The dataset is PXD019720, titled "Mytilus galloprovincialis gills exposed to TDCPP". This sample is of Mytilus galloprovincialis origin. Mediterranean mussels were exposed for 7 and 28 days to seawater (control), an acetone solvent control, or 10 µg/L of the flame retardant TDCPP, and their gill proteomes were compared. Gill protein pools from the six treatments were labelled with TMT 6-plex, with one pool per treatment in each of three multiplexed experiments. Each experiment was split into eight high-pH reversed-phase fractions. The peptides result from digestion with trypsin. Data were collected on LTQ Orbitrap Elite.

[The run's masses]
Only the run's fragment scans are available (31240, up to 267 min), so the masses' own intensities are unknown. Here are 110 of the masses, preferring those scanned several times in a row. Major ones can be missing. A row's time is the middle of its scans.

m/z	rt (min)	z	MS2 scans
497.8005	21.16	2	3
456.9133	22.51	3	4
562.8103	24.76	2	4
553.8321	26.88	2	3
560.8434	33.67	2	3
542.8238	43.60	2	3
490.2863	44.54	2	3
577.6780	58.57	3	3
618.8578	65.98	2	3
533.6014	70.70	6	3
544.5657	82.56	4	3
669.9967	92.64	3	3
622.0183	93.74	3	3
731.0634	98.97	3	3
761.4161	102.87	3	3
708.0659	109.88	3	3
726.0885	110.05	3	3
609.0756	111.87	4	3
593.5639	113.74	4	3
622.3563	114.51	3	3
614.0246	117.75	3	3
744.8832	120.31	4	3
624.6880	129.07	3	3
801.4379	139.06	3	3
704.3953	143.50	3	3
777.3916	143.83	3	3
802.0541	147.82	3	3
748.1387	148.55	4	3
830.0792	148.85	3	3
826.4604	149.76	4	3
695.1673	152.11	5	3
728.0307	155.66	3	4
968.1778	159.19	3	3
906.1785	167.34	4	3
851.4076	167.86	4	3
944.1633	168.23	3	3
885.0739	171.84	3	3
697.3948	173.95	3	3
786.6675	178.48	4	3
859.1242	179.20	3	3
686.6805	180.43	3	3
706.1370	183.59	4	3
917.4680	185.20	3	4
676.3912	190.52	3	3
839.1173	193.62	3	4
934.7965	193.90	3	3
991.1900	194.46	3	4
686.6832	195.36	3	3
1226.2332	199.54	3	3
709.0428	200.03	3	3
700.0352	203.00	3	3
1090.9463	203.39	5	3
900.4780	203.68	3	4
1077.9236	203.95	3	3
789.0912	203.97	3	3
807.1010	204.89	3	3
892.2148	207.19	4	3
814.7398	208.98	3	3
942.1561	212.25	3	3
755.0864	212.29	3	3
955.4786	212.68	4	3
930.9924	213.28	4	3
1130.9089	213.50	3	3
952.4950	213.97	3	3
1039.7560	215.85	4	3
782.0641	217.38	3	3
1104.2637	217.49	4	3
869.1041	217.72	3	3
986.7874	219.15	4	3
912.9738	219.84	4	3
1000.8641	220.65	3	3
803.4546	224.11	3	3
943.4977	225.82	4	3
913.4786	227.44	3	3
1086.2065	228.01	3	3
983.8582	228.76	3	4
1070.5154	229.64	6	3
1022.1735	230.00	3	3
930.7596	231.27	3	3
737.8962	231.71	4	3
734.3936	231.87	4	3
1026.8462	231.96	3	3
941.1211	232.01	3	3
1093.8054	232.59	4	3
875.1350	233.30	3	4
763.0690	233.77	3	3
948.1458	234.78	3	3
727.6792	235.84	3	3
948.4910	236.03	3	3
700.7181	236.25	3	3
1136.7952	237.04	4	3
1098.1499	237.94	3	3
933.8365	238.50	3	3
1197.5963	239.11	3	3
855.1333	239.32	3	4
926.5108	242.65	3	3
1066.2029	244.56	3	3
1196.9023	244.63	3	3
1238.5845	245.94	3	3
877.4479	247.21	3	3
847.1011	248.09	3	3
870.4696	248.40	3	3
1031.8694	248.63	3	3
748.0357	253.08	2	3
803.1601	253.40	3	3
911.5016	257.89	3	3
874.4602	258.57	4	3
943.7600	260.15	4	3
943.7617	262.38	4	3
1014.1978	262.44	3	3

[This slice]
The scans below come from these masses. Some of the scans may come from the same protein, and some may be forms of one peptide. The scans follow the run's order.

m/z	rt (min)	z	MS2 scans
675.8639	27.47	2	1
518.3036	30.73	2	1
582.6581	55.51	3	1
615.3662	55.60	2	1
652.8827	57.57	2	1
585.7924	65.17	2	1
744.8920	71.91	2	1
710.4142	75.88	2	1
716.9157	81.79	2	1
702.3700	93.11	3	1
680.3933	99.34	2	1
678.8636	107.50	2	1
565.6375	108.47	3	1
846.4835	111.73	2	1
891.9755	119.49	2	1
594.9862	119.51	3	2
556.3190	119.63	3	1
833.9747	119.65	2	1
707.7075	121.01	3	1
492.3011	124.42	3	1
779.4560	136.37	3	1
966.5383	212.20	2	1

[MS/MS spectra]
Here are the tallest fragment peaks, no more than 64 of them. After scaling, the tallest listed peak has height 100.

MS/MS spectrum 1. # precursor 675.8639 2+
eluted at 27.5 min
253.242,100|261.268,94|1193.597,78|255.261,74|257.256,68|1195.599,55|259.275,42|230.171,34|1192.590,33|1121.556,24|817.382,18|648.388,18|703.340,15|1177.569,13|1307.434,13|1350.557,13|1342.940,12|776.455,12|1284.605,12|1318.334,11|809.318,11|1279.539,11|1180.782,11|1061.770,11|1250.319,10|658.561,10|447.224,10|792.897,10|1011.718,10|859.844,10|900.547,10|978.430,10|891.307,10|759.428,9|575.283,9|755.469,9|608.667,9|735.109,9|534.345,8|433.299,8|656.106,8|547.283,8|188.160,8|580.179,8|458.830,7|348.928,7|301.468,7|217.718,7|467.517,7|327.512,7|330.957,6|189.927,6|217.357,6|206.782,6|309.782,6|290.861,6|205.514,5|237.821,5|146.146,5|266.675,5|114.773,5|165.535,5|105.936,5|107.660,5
Interpretation: [TMT6plex]-GC[Carbamidomethyl]QQNTGK[TMT6plex]
Posterior probability: 0.90
Protein: Uncharacterized protein (MGAL_10B047392, A0A8B6GAU5)
Fragment assignments:
cleaved tag 230.171
y2 433.299
b2 447.224
y3 534.345
a3 547.283
b3 575.283
y4 648.388
b4 703.340
y5-NH3 759.428
y5 776.455
b5 817.382

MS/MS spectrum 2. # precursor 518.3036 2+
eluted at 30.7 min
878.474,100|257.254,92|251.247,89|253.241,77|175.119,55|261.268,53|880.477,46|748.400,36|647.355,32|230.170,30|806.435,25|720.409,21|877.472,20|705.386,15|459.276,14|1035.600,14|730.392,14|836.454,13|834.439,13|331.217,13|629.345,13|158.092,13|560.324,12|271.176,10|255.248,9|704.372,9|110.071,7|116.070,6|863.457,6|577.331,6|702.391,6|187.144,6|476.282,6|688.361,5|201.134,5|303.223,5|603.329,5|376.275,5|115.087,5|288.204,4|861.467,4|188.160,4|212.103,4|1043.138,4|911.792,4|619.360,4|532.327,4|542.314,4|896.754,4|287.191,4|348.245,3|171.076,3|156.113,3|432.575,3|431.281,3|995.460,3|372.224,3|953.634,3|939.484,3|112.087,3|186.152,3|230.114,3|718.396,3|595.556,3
Interpretation: [TMT6plex]-TQTSTLR
Posterior probability: 0.90
Protein: Ig-like domain-containing protein (MGAL_10B006191, A0A8B6BVF8)
Fragment assignments:
Imm-R-NH3 112.087
y1-NH3 158.092
y1 175.119
cleaved tag 230.170
y2-NH3 271.176
y2 288.204
a1 303.223
b1 331.217
y3-NH3 372.224
a2 431.281
b2 459.276
y4 476.282
a3 532.327
b3-H2O 542.314
b3 560.324
y5 577.331
a4 619.360
b4-H2O 629.345
b4 647.355
y6-NH3 688.361
y6 705.386
a5 720.409
b5-H2O 730.392
b5 748.400
parent 1035.600

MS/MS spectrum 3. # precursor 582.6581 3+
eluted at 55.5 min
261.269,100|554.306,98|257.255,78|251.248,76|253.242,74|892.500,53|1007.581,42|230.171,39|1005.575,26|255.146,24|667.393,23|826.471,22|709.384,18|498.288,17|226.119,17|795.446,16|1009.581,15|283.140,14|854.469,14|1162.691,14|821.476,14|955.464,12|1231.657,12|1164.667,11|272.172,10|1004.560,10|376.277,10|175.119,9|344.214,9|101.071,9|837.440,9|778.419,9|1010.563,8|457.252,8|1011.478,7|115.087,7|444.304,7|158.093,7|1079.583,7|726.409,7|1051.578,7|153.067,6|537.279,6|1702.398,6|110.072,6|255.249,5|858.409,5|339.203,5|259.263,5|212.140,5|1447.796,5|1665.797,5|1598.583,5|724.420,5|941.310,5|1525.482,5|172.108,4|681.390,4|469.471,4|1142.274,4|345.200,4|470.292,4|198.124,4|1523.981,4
Interpretation: [TMT6plex]-REPNQPQIPGQPR
Posterior probability: 0.99
Protein: Transcription factor SOX2 (SOX group B) (MGAL_10B094289, A0A8B6GVL8)
Fragment assignments:
Imm-Q 101.071
y1-NH3 158.093
y1 175.119
cleaved tag 230.171
y2-NH3 255.146
y2 272.172
int PGQ 283.140
int PQI 339.203
y4 457.252
b2-NH3 498.288
y5-NH3 537.279
y5 554.306
y6 667.393
b4-NH3 709.384
b4 726.409
y7-NH3 778.419
y7 795.446
a5 826.471
b5-NH3 837.440
b5 854.469
y8 892.500
b7 1079.583
y11 1231.657

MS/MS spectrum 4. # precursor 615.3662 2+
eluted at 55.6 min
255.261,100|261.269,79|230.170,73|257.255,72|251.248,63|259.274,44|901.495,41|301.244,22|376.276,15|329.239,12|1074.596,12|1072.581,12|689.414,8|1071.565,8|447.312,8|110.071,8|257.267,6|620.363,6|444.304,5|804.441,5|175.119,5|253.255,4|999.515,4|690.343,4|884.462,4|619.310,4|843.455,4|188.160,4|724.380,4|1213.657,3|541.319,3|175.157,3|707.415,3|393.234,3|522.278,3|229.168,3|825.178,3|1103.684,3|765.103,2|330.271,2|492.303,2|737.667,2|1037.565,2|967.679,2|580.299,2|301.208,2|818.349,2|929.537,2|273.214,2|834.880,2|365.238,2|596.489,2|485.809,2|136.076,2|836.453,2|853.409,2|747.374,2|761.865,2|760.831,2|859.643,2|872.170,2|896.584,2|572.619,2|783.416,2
Interpretation: [TMT6plex]-VPDNQAK[TMT6plex]
Posterior probability: 0.95
Protein: Ornithine aminotransferase (MGAL_10B065576, A0A8B6GMH2)
Fragment assignments:
cleaved tag 230.170
a1 301.244
b1 329.239
y1 376.276
y2 447.312
b3 541.319
y4 689.414
b5 783.416
y5 804.441
b6-H2O 836.453
y6-NH3 884.462
y6 901.495

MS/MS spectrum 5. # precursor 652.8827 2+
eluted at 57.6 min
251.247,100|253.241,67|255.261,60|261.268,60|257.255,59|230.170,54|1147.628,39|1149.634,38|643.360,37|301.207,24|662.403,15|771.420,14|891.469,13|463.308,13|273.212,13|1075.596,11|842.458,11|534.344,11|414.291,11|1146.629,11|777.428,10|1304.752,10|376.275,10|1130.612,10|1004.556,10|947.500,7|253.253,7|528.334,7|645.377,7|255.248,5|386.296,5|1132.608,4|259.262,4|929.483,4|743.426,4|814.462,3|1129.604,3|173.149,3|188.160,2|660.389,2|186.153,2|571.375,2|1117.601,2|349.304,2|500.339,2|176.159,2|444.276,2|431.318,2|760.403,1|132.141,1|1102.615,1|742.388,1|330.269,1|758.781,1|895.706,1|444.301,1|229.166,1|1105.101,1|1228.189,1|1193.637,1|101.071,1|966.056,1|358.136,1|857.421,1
Interpretation: [TMT6plex]-ALNDQASK[TMT6plex]
Posterior probability: 0.99
Protein: Ornithine aminotransferase (MGAL_10B065576, A0A8B6GMH2)
Fragment assignments:
Imm-Q 101.071
cleaved tag 230.170
a1 273.212
b1 301.207
int NDQ 358.136
y1 376.275
a2 386.296
b2 414.291
y2 463.308
a3 500.339
b3 528.334
y3 534.344
b4 643.360
y4-NH3 645.377
y4 662.403
a5 743.426
y5-NH3 760.403
b5 771.420
y5 777.428
a6 814.462
b6 842.458
y6 891.469
b7 929.483
y7 1004.556
parent 1304.752

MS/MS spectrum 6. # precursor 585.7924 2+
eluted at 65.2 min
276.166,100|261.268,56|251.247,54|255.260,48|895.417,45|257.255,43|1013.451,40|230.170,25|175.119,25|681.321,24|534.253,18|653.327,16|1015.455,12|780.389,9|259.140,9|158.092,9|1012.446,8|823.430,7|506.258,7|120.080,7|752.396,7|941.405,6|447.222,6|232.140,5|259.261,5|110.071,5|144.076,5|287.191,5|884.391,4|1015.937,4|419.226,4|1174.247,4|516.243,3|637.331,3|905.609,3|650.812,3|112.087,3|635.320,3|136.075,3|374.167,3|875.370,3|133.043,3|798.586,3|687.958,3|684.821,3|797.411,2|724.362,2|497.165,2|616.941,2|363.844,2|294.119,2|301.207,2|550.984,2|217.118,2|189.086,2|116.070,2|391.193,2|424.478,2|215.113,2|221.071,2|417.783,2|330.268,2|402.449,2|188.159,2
Interpretation: [TMT6plex]-GC[Carbamidomethyl]SFVDTR
Posterior probability: 0.99
Protein: Sulfatase-modifying factor enzyme-like domain-containing protein (MGAL_10B075288, A0A8B6D9H6)
Fragment assignments:
Imm-R-NH3 112.087
Imm-F 120.080
Imm-C(cam) 133.043
y1-NH3 158.092
y1 175.119
cleaved tag 230.170
y2-NH3 259.140
y2 276.166
b1 287.191
y3-NH3 374.167
y3 391.193
a2 419.226
b2 447.222
a3 506.258
b3-H2O 516.243
b3 534.253
y5 637.331
a4 653.327
b4 681.321
y6 724.362
a5 752.396
b5 780.389
y7 884.391
b6 895.417

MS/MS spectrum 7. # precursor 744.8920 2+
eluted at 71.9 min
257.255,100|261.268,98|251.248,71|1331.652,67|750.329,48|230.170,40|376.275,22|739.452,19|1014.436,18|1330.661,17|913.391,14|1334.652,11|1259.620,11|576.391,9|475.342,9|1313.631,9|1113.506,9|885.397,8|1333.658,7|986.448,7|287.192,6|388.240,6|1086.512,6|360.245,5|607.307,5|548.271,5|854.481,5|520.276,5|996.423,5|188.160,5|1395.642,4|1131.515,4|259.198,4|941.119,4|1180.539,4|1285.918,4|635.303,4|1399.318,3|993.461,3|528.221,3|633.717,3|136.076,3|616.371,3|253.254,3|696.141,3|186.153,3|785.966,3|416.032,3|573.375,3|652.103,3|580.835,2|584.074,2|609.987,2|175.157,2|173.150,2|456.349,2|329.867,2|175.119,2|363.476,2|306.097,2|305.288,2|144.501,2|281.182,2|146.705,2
Interpretation: [TMT6plex]-GTC[Carbamidomethyl]SDYTVK[TMT6plex]
Posterior probability: 0.99
Protein: galactosylgalactosylxylosylprotein 3-beta-glucuronosyltransferase (MGAL_10B077013, A0A8B6EC82)
Fragment assignments:
Imm-Y 136.076
cleaved tag 230.170
a1 259.198
b1 287.192
a2 360.245
y1 376.275
b2 388.240
y2 475.342
a3 520.276
b3 548.271
y3 576.391
a4 607.307
b4 635.303
y4 739.452
b5 750.329
y5 854.481
a6 885.397
b6 913.391
a7 986.448
b7-H2O 996.423
b7 1014.436
b8 1113.506

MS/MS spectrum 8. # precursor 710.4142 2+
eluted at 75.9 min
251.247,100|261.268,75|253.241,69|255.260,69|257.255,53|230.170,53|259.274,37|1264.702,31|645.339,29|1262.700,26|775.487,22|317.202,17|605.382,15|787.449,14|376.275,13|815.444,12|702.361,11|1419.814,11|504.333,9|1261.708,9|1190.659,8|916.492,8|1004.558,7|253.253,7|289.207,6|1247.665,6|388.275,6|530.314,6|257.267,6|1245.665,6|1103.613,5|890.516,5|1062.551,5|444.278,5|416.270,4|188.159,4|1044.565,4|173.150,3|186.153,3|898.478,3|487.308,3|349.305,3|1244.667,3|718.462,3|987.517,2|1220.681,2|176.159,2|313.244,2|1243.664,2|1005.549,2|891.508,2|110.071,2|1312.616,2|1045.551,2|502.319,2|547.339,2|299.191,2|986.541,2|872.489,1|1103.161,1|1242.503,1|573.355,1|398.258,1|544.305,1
Interpretation: [TMT6plex]-SVNDGLTQK[TMT6plex]
Posterior probability: 0.99
Protein: Uncharacterized protein (MGAL_10B001404, A0A8B6CXQ1)
Fragment assignments:
cleaved tag 230.170
a1 289.207
b1 317.202
y1 376.275
a2 388.275
b2-H2O 398.258
b2 416.270
y2-NH3 487.308
a3 502.319
y2 504.333
b3 530.314
y3 605.382
b4 645.339
b5 702.361
y4 718.462
y5 775.487
a6 787.449
b6 815.444
y6 890.516
b7-H2O 898.478
b7 916.492
y7-H2O 986.541
y7 1004.558
y8 1103.613
parent 1419.814

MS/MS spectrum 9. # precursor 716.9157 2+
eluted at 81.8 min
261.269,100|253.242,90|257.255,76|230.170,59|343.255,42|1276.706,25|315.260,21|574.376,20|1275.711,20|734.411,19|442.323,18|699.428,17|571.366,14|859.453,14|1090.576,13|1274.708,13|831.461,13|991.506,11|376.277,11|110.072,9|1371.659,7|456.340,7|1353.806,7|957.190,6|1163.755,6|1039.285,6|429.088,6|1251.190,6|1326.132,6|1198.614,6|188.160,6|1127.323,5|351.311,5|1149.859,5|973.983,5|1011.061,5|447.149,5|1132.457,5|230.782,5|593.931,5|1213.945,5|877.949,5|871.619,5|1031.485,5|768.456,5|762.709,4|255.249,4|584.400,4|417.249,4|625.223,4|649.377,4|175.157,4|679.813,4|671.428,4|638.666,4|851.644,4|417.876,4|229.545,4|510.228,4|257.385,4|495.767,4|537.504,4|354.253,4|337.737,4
Interpretation: [TMT6plex]-LVEQC[Carbamidomethyl]PTK[TMT6plex]
Posterior probability: 0.99
Protein: B3/B4 tRNA-binding domain-containing protein (MGAL_10B056785, A0A8B6ELQ2)
Fragment assignments:
cleaved tag 230.170
a1 315.260
b1 343.255
y1 376.277
b2 442.323
b3 571.366
y3 574.376
a4 671.428
b4 699.428
y4 734.411
a5 831.461
b5 859.453
y6 991.506
y7 1090.576

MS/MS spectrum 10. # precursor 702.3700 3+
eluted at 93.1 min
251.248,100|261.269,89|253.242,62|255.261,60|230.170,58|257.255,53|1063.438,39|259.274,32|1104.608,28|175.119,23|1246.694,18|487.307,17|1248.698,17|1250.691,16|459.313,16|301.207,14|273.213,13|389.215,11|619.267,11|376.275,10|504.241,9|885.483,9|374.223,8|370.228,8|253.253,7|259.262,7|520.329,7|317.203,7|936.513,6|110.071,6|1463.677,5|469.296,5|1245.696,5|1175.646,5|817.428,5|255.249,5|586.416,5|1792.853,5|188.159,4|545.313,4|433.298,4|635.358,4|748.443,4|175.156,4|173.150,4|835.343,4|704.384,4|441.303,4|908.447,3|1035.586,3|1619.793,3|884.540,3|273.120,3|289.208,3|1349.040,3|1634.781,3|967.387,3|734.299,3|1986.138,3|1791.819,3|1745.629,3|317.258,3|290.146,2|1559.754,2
Interpretation: [TMT6plex]-SGLPTK[TMT6plex]PMTDDDVDR
Posterior probability: 0.99
Protein: Coatomer subunit beta (MGAL_10B014351, A0A8B6F1F4)
Fragment assignments:
y1 175.119
cleaved tag 230.170
y2-NH3 273.120
a1 289.208
y2 290.146
b1 317.203
b2 374.223
y3 389.215
a3 459.313
b3-H2O 469.296
b3 487.307
y4 504.241
y5 619.267
y6 734.299
y7 835.343
y9 1063.438

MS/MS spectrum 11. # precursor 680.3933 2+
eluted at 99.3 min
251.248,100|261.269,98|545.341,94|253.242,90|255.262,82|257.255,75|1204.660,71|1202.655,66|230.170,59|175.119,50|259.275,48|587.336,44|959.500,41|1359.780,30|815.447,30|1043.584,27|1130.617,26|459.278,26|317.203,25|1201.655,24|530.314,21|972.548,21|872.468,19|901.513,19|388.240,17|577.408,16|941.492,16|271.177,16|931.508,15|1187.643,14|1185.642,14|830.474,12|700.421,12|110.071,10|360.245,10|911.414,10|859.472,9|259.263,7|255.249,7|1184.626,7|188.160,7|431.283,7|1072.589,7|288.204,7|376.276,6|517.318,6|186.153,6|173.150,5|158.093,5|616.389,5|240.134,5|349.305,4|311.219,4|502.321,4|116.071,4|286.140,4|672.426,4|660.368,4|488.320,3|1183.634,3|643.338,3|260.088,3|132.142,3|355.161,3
Interpretation: [TMT6plex]-SAAAGIDGSIIR
Posterior probability: 0.99
Protein: Uncharacterized protein (MGAL_10B001404, A0A8B6CXQ1)
Fragment assignments:
y1-NH3 158.093
y1 175.119
cleaved tag 230.170
int DGS 260.088
y2-NH3 271.177
int GID 286.140
y2 288.204
b1 317.203
a2 360.245
b2 388.240
a3 431.283
b3 459.278
y4 488.320
a4 502.321
b4 530.314
y5 545.341
b5 587.336
y6-NH3 643.338
y6 660.368
a6 672.426
b6 700.421
b7 815.447
y8 830.474
b8 872.468
y9 901.513
a9 931.508
b9-H2O 941.492
b9 959.500
y10 972.548
y11 1043.584
b10 1072.589
parent 1359.780

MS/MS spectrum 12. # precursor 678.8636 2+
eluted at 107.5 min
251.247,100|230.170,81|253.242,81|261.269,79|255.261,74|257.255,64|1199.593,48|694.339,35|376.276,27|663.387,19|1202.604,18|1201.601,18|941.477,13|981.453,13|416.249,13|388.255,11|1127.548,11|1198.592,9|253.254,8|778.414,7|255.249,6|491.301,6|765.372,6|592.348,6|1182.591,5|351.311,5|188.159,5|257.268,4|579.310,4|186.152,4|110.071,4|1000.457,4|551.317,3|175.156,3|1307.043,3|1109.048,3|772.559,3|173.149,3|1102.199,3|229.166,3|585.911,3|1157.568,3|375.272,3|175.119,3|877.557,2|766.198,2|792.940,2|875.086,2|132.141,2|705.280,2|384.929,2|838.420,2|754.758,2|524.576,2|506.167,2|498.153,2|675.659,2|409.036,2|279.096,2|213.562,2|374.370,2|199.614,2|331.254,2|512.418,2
Interpretation: [TMT6plex]-WYDATDK[TMT6plex]
Posterior probability: 0.99
Protein: Uncharacterized protein (MGAL_10B001404, A0A8B6CXQ1)
Fragment assignments:
cleaved tag 230.170
y1 376.276
a1 388.255
b1 416.249
y2 491.301
a2 551.317
b2 579.310
y3 592.348
y4 663.387
b3 694.339
b4 765.372
y5 778.414
y6 941.477
b6 981.453

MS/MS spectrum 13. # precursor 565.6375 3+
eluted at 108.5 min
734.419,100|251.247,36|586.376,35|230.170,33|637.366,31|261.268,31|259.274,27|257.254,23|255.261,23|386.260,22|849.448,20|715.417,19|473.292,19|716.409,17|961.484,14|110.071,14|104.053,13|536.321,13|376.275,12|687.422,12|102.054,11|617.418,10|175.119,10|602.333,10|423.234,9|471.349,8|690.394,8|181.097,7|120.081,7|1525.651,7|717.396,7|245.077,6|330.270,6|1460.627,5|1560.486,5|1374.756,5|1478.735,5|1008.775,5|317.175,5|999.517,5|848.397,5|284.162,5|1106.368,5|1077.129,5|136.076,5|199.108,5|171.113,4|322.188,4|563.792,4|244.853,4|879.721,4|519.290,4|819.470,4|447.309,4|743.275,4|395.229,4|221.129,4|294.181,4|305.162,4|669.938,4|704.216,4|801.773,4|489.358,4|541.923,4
Interpretation: IK[TMT6plex]DEMDPTLTFR
Posterior probability: 0.99
Protein: Succinate dehydrogenase [ubiquinone] iron-sulfur subunit, mitochondrial (MGAL_10B013957, A0A8B6BH70)
Fragment assignments:
Imm-E 102.054
Imm-M 104.053
Imm-F 120.081
int PT-CO 171.113
y1 175.119
int PT-H2O 181.097
int PT 199.108
cleaved tag 230.170
int DE 245.077
y2-NH3 305.162
y2 322.188
y3 423.234
b2 471.349
int K[TMT6plex]D 473.292
y4-NH3 519.290
y4 536.321
b3 586.376
int K[TMT6plex]DE 602.333
y5 637.366
a4 687.422
b4 715.417
y6-H2O 716.409
y6-NH3 717.396
y6 734.419
y7 849.448
b6 961.484

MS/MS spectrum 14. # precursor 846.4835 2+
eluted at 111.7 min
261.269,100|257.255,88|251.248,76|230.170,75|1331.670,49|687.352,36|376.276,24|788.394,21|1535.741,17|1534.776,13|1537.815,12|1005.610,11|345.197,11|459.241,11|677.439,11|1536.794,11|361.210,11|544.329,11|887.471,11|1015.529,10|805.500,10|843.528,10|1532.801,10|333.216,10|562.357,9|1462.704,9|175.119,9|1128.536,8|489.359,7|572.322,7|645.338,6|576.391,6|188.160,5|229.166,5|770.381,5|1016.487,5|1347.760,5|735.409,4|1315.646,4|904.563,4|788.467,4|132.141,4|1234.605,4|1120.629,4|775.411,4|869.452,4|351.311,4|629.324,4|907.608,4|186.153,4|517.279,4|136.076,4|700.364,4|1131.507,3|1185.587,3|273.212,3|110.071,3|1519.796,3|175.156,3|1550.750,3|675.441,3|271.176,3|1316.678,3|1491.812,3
Interpretation: [TMT6plex]-DNLDTVQTSLK[TMT6plex]
Posterior probability: 0.99
Protein: Eukaryotic translation initiation factor 3 subunit M (MGAL_10B009980, A0A8B6FAS4)
Fragment assignments:
cleaved tag 230.170
b1 345.197
y1 376.276
b2 459.241
y2 489.359
a3 544.329
b3 572.322
y3 576.391
y4 677.439
b4 687.352
b5-H2O 770.381
b5 788.394
y5-NH3 788.467
y5 805.500
b6-H2O 869.452
b6 887.471
y6 904.563
y7 1005.610
b7 1015.529
y8 1120.629
b9-H2O 1185.587
b10 1316.678
y10 1347.760

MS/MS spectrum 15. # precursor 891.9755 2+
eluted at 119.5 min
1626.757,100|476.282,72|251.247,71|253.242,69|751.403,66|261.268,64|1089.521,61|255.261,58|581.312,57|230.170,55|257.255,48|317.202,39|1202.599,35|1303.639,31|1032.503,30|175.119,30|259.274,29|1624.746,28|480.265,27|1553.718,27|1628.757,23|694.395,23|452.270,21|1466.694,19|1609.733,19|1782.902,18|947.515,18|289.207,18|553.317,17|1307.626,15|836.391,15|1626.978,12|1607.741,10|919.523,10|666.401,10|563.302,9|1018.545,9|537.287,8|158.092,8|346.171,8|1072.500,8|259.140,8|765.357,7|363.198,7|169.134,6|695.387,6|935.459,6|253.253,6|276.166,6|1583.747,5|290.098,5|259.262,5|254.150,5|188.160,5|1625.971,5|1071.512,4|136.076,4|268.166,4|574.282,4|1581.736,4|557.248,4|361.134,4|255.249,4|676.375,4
Interpretation: [TMT6plex]-SYTLGPVASSDLSTR
Posterior probability: 0.99
Protein: Uncharacterized protein (MGAL_10B001404, A0A8B6CXQ1)
Fragment assignments:
Imm-Y 136.076
y1-NH3 158.092
y1 175.119
cleaved tag 230.170
int GPV 254.150
y2-NH3 259.140
int LGP 268.166
y2 276.166
a1 289.207
int SSD 290.098
b1 317.202
y3-NH3 346.171
int ASSD 361.134
y3 363.198
a2 452.270
y4 476.282
b2 480.265
a3 553.317
b3-H2O 563.302
y5-NH3 574.282
b3 581.312
a4 666.401
b4 694.395

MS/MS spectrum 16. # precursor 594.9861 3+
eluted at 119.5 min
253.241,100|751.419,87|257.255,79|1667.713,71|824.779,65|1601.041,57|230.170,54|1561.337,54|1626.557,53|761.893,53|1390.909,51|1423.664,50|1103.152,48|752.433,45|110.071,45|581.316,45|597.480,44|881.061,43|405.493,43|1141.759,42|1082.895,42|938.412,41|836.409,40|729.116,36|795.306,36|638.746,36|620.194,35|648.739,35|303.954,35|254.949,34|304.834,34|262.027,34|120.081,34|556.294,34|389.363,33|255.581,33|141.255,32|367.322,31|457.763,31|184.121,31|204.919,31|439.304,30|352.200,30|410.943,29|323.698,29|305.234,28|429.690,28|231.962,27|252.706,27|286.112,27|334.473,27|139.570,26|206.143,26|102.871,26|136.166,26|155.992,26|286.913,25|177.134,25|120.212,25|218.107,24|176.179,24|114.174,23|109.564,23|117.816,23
Interpretation: [TMT6plex]-SYTLGPVASSDLSTR
Posterior probability: 0.60
Protein: Uncharacterized protein (MGAL_10B001404, A0A8B6CXQ1), if the peptide is right
Fragment assignments:
cleaved tag 230.170
b3 581.316
b5 751.419
y8 836.409

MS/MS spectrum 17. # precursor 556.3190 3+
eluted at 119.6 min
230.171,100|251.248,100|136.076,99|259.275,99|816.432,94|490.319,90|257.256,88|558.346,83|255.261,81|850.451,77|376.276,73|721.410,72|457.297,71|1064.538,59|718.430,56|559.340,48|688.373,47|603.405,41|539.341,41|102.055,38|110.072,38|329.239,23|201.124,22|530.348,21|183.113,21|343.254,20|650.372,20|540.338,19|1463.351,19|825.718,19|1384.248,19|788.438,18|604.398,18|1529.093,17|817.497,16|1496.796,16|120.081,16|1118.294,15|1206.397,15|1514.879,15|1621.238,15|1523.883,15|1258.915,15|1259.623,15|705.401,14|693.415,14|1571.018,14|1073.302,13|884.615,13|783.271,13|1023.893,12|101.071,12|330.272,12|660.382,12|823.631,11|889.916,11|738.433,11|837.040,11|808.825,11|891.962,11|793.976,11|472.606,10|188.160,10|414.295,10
Interpretation: [TMT6plex]-VQTYEVDLNK[TMT6plex]
Posterior probability: 0.99
Protein: Succinate dehydrogenase [ubiquinone] iron-sulfur subunit, mitochondrial (MGAL_10B013957, A0A8B6BH70)
Fragment assignments:
Imm-Q 101.071
Imm-E 102.055
Imm-Y 136.076
cleaved tag 230.171
b1 329.239
y1 376.276
b2 457.297
y2 490.319
a3 530.348
b3-H2O 540.338
b3 558.346
y3 603.405
a4 693.415
y4 718.430
b4 721.410
y5 817.497
b5 850.451
b7 1064.538

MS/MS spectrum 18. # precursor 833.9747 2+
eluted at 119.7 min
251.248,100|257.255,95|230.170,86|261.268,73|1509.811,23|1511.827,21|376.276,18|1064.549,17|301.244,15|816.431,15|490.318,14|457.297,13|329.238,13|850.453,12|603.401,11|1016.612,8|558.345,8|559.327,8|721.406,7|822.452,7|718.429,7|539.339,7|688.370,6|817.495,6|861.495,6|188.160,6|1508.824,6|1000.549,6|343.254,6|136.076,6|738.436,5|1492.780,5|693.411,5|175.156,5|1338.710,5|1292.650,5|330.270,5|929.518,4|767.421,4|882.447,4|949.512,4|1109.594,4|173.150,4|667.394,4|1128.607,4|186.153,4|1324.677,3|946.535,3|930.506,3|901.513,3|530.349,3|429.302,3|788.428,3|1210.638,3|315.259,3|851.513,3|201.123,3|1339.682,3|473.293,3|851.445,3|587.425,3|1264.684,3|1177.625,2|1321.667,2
Same neutral mass as scan 17, in a different charge state and at about the same time. Recurring here: scan 17's b4, b5, b7, y1, y2, y3, y4 and y5.
Interpretation: [TMT6plex]-VQTYEVDLNK[TMT6plex]
Posterior probability: 0.99
Protein: Succinate dehydrogenase [ubiquinone] iron-sulfur subunit, mitochondrial (MGAL_10B013957, A0A8B6BH70)
Fragment assignments:
Imm-Y 136.076
cleaved tag 230.170
a1 301.244
b1 329.238
y1 376.276
a2 429.302
b2 457.297
y2-NH3 473.293
y2 490.318
a3 530.349
b3 558.345
y3 603.401
a4 693.411
y4 718.429
b4 721.406
y5 817.495
a5 822.452
b5 850.453
y6-NH3 929.518
y6 946.535
b6 949.512
b7 1064.549
y7 1109.594
b8 1177.625
y8 1210.638
y9-NH3 1321.667
y9 1338.710

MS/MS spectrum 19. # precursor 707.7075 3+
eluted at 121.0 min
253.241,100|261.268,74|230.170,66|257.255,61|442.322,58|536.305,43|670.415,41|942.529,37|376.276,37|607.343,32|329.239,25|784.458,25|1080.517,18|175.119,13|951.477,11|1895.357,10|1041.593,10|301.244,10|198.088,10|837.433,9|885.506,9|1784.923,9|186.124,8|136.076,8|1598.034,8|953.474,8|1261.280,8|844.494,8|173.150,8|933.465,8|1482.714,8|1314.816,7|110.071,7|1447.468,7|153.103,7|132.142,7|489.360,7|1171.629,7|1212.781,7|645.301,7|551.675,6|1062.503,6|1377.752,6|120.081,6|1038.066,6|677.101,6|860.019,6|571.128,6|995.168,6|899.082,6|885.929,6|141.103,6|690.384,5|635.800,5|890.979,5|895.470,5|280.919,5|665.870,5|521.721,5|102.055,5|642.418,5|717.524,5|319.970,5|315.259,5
Interpretation: [TMT6plex]-VLPMNTGVEGGETAC[Carbamidomethyl]K[TMT6plex]
Posterior probability: 0.99
Protein: Ornithine aminotransferase (MGAL_10B065576, A0A8B6GMH2)
Fragment assignments:
Imm-E 102.055
cleaved tag 230.170
a1 301.244
b1 329.239
y1 376.276
b2 442.322
y2 536.305
y3 607.343
a4 642.418
b4 670.415
y4-H2O 690.384
b5 784.458
y5 837.433
b6 885.506
y7-H2O 933.465
b7 942.529
y7 951.477
b8 1041.593
y8-H2O 1062.503
y8 1080.517

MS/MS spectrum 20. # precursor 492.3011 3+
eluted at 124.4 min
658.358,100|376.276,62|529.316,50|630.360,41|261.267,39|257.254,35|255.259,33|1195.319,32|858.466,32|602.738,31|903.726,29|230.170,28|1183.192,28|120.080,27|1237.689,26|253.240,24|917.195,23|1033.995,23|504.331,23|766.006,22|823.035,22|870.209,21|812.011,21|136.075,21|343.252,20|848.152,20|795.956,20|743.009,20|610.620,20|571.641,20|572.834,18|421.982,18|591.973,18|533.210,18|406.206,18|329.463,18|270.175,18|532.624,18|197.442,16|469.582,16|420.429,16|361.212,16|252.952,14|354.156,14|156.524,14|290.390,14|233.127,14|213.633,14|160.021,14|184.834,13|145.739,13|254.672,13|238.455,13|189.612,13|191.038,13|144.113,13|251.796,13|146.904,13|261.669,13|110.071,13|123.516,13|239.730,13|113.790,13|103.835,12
Interpretation: [TMT6plex]-LEGEISLQK[TMT6plex]
Posterior probability: 0.80
Protein: Pre-mRNA-splicing regulator WTAP (MGAL_10B071733, A0A8B6BUD6), if the peptide is right
Fragment assignments:
cleaved tag 230.170
b1 343.252
y1 376.276
y2 504.331
b3 529.316
a4 630.360
b4 658.358
b6 858.466

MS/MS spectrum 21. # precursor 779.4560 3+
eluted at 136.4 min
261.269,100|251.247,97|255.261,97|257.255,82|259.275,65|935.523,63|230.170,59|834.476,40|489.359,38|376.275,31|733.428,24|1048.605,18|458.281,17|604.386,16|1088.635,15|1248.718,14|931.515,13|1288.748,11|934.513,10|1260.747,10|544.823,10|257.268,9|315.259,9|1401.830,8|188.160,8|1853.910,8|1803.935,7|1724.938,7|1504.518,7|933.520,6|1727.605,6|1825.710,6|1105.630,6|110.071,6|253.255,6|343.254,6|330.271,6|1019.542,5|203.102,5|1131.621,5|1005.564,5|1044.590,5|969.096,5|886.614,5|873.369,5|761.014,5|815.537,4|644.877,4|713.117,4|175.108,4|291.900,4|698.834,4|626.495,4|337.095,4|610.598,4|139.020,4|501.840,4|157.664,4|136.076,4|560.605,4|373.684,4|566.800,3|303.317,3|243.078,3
Interpretation: [TMT6plex]-LDK[TMT6plex]TGDSLITTEDLK[TMT6plex]
Posterior probability: 0.99
Protein: EF-hand domain-containing protein (AM593_08310, A0A3R5Q145)
Fragment assignments:
cleaved tag 230.170
a1 315.259
b1 343.254
y1 376.275
b2 458.281
y2 489.359
b6^2+ 544.823
y3 604.386
b8^2+ 644.877
y4 733.428
b3 815.537
y5 834.476
y6 935.523
y7 1048.605
b6 1088.635
y9 1248.718
a8 1260.747
b8 1288.748
b9 1401.830

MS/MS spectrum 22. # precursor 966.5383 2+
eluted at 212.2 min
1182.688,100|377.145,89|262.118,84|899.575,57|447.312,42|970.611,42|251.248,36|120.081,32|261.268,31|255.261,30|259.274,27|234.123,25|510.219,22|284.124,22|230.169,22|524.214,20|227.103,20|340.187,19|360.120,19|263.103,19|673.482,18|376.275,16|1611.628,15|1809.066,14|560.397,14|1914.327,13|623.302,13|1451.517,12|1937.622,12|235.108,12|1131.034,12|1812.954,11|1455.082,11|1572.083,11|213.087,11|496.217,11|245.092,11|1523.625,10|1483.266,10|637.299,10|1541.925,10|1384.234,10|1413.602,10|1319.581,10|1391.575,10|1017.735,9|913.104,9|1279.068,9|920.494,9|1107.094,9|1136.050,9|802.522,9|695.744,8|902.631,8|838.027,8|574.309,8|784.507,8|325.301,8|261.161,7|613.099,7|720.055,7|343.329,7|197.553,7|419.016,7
Interpretation: NFDFLIPDAPELIAK[TMT6plex]
Posterior probability: 0.99
Protein: Coatomer subunit beta (MGAL_10B014351, A0A8B6F1F4)
Fragment assignments:
Imm-F 120.081
int PD 213.087
int PE 227.103
cleaved tag 230.169
a2 234.123
int FD-CO 235.108
b2-NH3 245.092
int FL 261.161
b2 262.118
int FD 263.103
int PDA 284.124
int PEL 340.187
b3-NH3 360.120
y1 376.275
b3 377.145
y2 447.312
a4 496.217
int PDAPE 510.219
b4 524.214
y3 560.397
int PDAPEL 623.302
b5 637.299
y4 673.482
y5-H2O 784.507
y5 802.522
y6 899.575
y7 970.611
y9 1182.688

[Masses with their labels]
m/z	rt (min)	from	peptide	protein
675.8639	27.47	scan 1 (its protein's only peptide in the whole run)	[TMT6plex]-GC[Carbamidomethyl]QQNTGK[TMT6plex]	Uncharacterized protein (A0A8B6GAU5) (rests on one peptide)
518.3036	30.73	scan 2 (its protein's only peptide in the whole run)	[TMT6plex]-TQTSTLR	Ig-like domain-containing protein (A0A8B6BVF8) (rests on one peptide)
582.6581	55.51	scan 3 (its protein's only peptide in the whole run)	[TMT6plex]-REPNQPQIPGQPR	Transcription factor SOX2 (SOX group B) (A0A8B6GVL8) (rests on one peptide)
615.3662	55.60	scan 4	[TMT6plex]-VPDNQAK[TMT6plex]	Ornithine aminotransferase (A0A8B6GMH2)
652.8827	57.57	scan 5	[TMT6plex]-ALNDQASK[TMT6plex]	Ornithine aminotransferase (A0A8B6GMH2)
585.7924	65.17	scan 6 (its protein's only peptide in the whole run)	[TMT6plex]-GC[Carbamidomethyl]SFVDTR	Sulfatase-modifying factor enzyme-like domain-containing protein (A0A8B6D9H6) (rests on one peptide)
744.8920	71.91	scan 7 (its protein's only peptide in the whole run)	[TMT6plex]-GTC[Carbamidomethyl]SDYTVK[TMT6plex]	galactosylgalactosylxylosylprotein 3-beta-glucuronosyltransferase (A0A8B6EC82) (rests on one peptide)
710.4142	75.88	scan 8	[TMT6plex]-SVNDGLTQK[TMT6plex]	Uncharacterized protein (A0A8B6CXQ1)
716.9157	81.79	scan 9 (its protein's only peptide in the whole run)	[TMT6plex]-LVEQC[Carbamidomethyl]PTK[TMT6plex]	B3/B4 tRNA-binding domain-containing protein (A0A8B6ELQ2) (rests on one peptide)
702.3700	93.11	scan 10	[TMT6plex]-SGLPTK[TMT6plex]PMTDDDVDR	Coatomer subunit beta (A0A8B6F1F4)
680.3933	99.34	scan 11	[TMT6plex]-SAAAGIDGSIIR	Uncharacterized protein (A0A8B6CXQ1)
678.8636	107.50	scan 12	[TMT6plex]-WYDATDK[TMT6plex]	Uncharacterized protein (A0A8B6CXQ1)
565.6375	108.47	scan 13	IK[TMT6plex]DEMDPTLTFR	Succinate dehydrogenase [ubiquinone] iron-sulfur subunit, mitochondrial (A0A8B6BH70)
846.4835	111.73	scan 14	[TMT6plex]-DNLDTVQTSLK[TMT6plex]	Eukaryotic translation initiation factor 3 subunit M (A0A8B6FAS4)
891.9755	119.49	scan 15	[TMT6plex]-SYTLGPVASSDLSTR	Uncharacterized protein (A0A8B6CXQ1)
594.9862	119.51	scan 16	[TMT6plex]-SYTLGPVASSDLSTR (uncertain)	Uncharacterized protein (A0A8B6CXQ1), if the peptide is right
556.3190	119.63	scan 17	[TMT6plex]-VQTYEVDLNK[TMT6plex]	Succinate dehydrogenase [ubiquinone] iron-sulfur subunit, mitochondrial (A0A8B6BH70)
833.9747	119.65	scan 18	[TMT6plex]-VQTYEVDLNK[TMT6plex]	Succinate dehydrogenase [ubiquinone] iron-sulfur subunit, mitochondrial (A0A8B6BH70)
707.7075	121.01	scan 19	[TMT6plex]-VLPMNTGVEGGETAC[Carbamidomethyl]K[TMT6plex]	Ornithine aminotransferase (A0A8B6GMH2)
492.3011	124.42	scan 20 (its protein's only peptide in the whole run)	[TMT6plex]-LEGEISLQK[TMT6plex] (uncertain)	Pre-mRNA-splicing regulator WTAP (A0A8B6BUD6), if the peptide is right (rests on one peptide)
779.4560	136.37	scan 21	[TMT6plex]-LDK[TMT6plex]TGDSLITTEDLK[TMT6plex]	EF-hand domain-containing protein (A0A3R5Q145)
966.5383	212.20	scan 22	NFDFLIPDAPELIAK[TMT6plex]	Coatomer subunit beta (A0A8B6F1F4)

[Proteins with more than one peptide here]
- Scans 4, 5 and 19: 3 peptides of Ornithine aminotransferase (MGAL_10B065576, A0A8B6GMH2). These scans cover residues 94-101, 130-145 and 157-163 of its 432 residues.
- Scans 8, 11, 12 and 15: 4 peptides of Uncharacterized protein (MGAL_10B001404, A0A8B6CXQ1). These scans cover residues 155-163, 191-197, 200-214 and 275-286 of its 302 residues. Scan 16 may belong here too.
- Scans 10 and 22: 2 peptides of Coatomer subunit beta (MGAL_10B014351, A0A8B6F1F4). These scans cover residues 186-200 and 617-631 of its 977 residues.
- Scans 13, 17 and 18: 2 peptides of Succinate dehydrogenase [ubiquinone] iron-sulfur subunit, mitochondrial (MGAL_10B013957, A0A8B6BH70). These scans cover residues 56-65 and 77-88 of its 282 residues.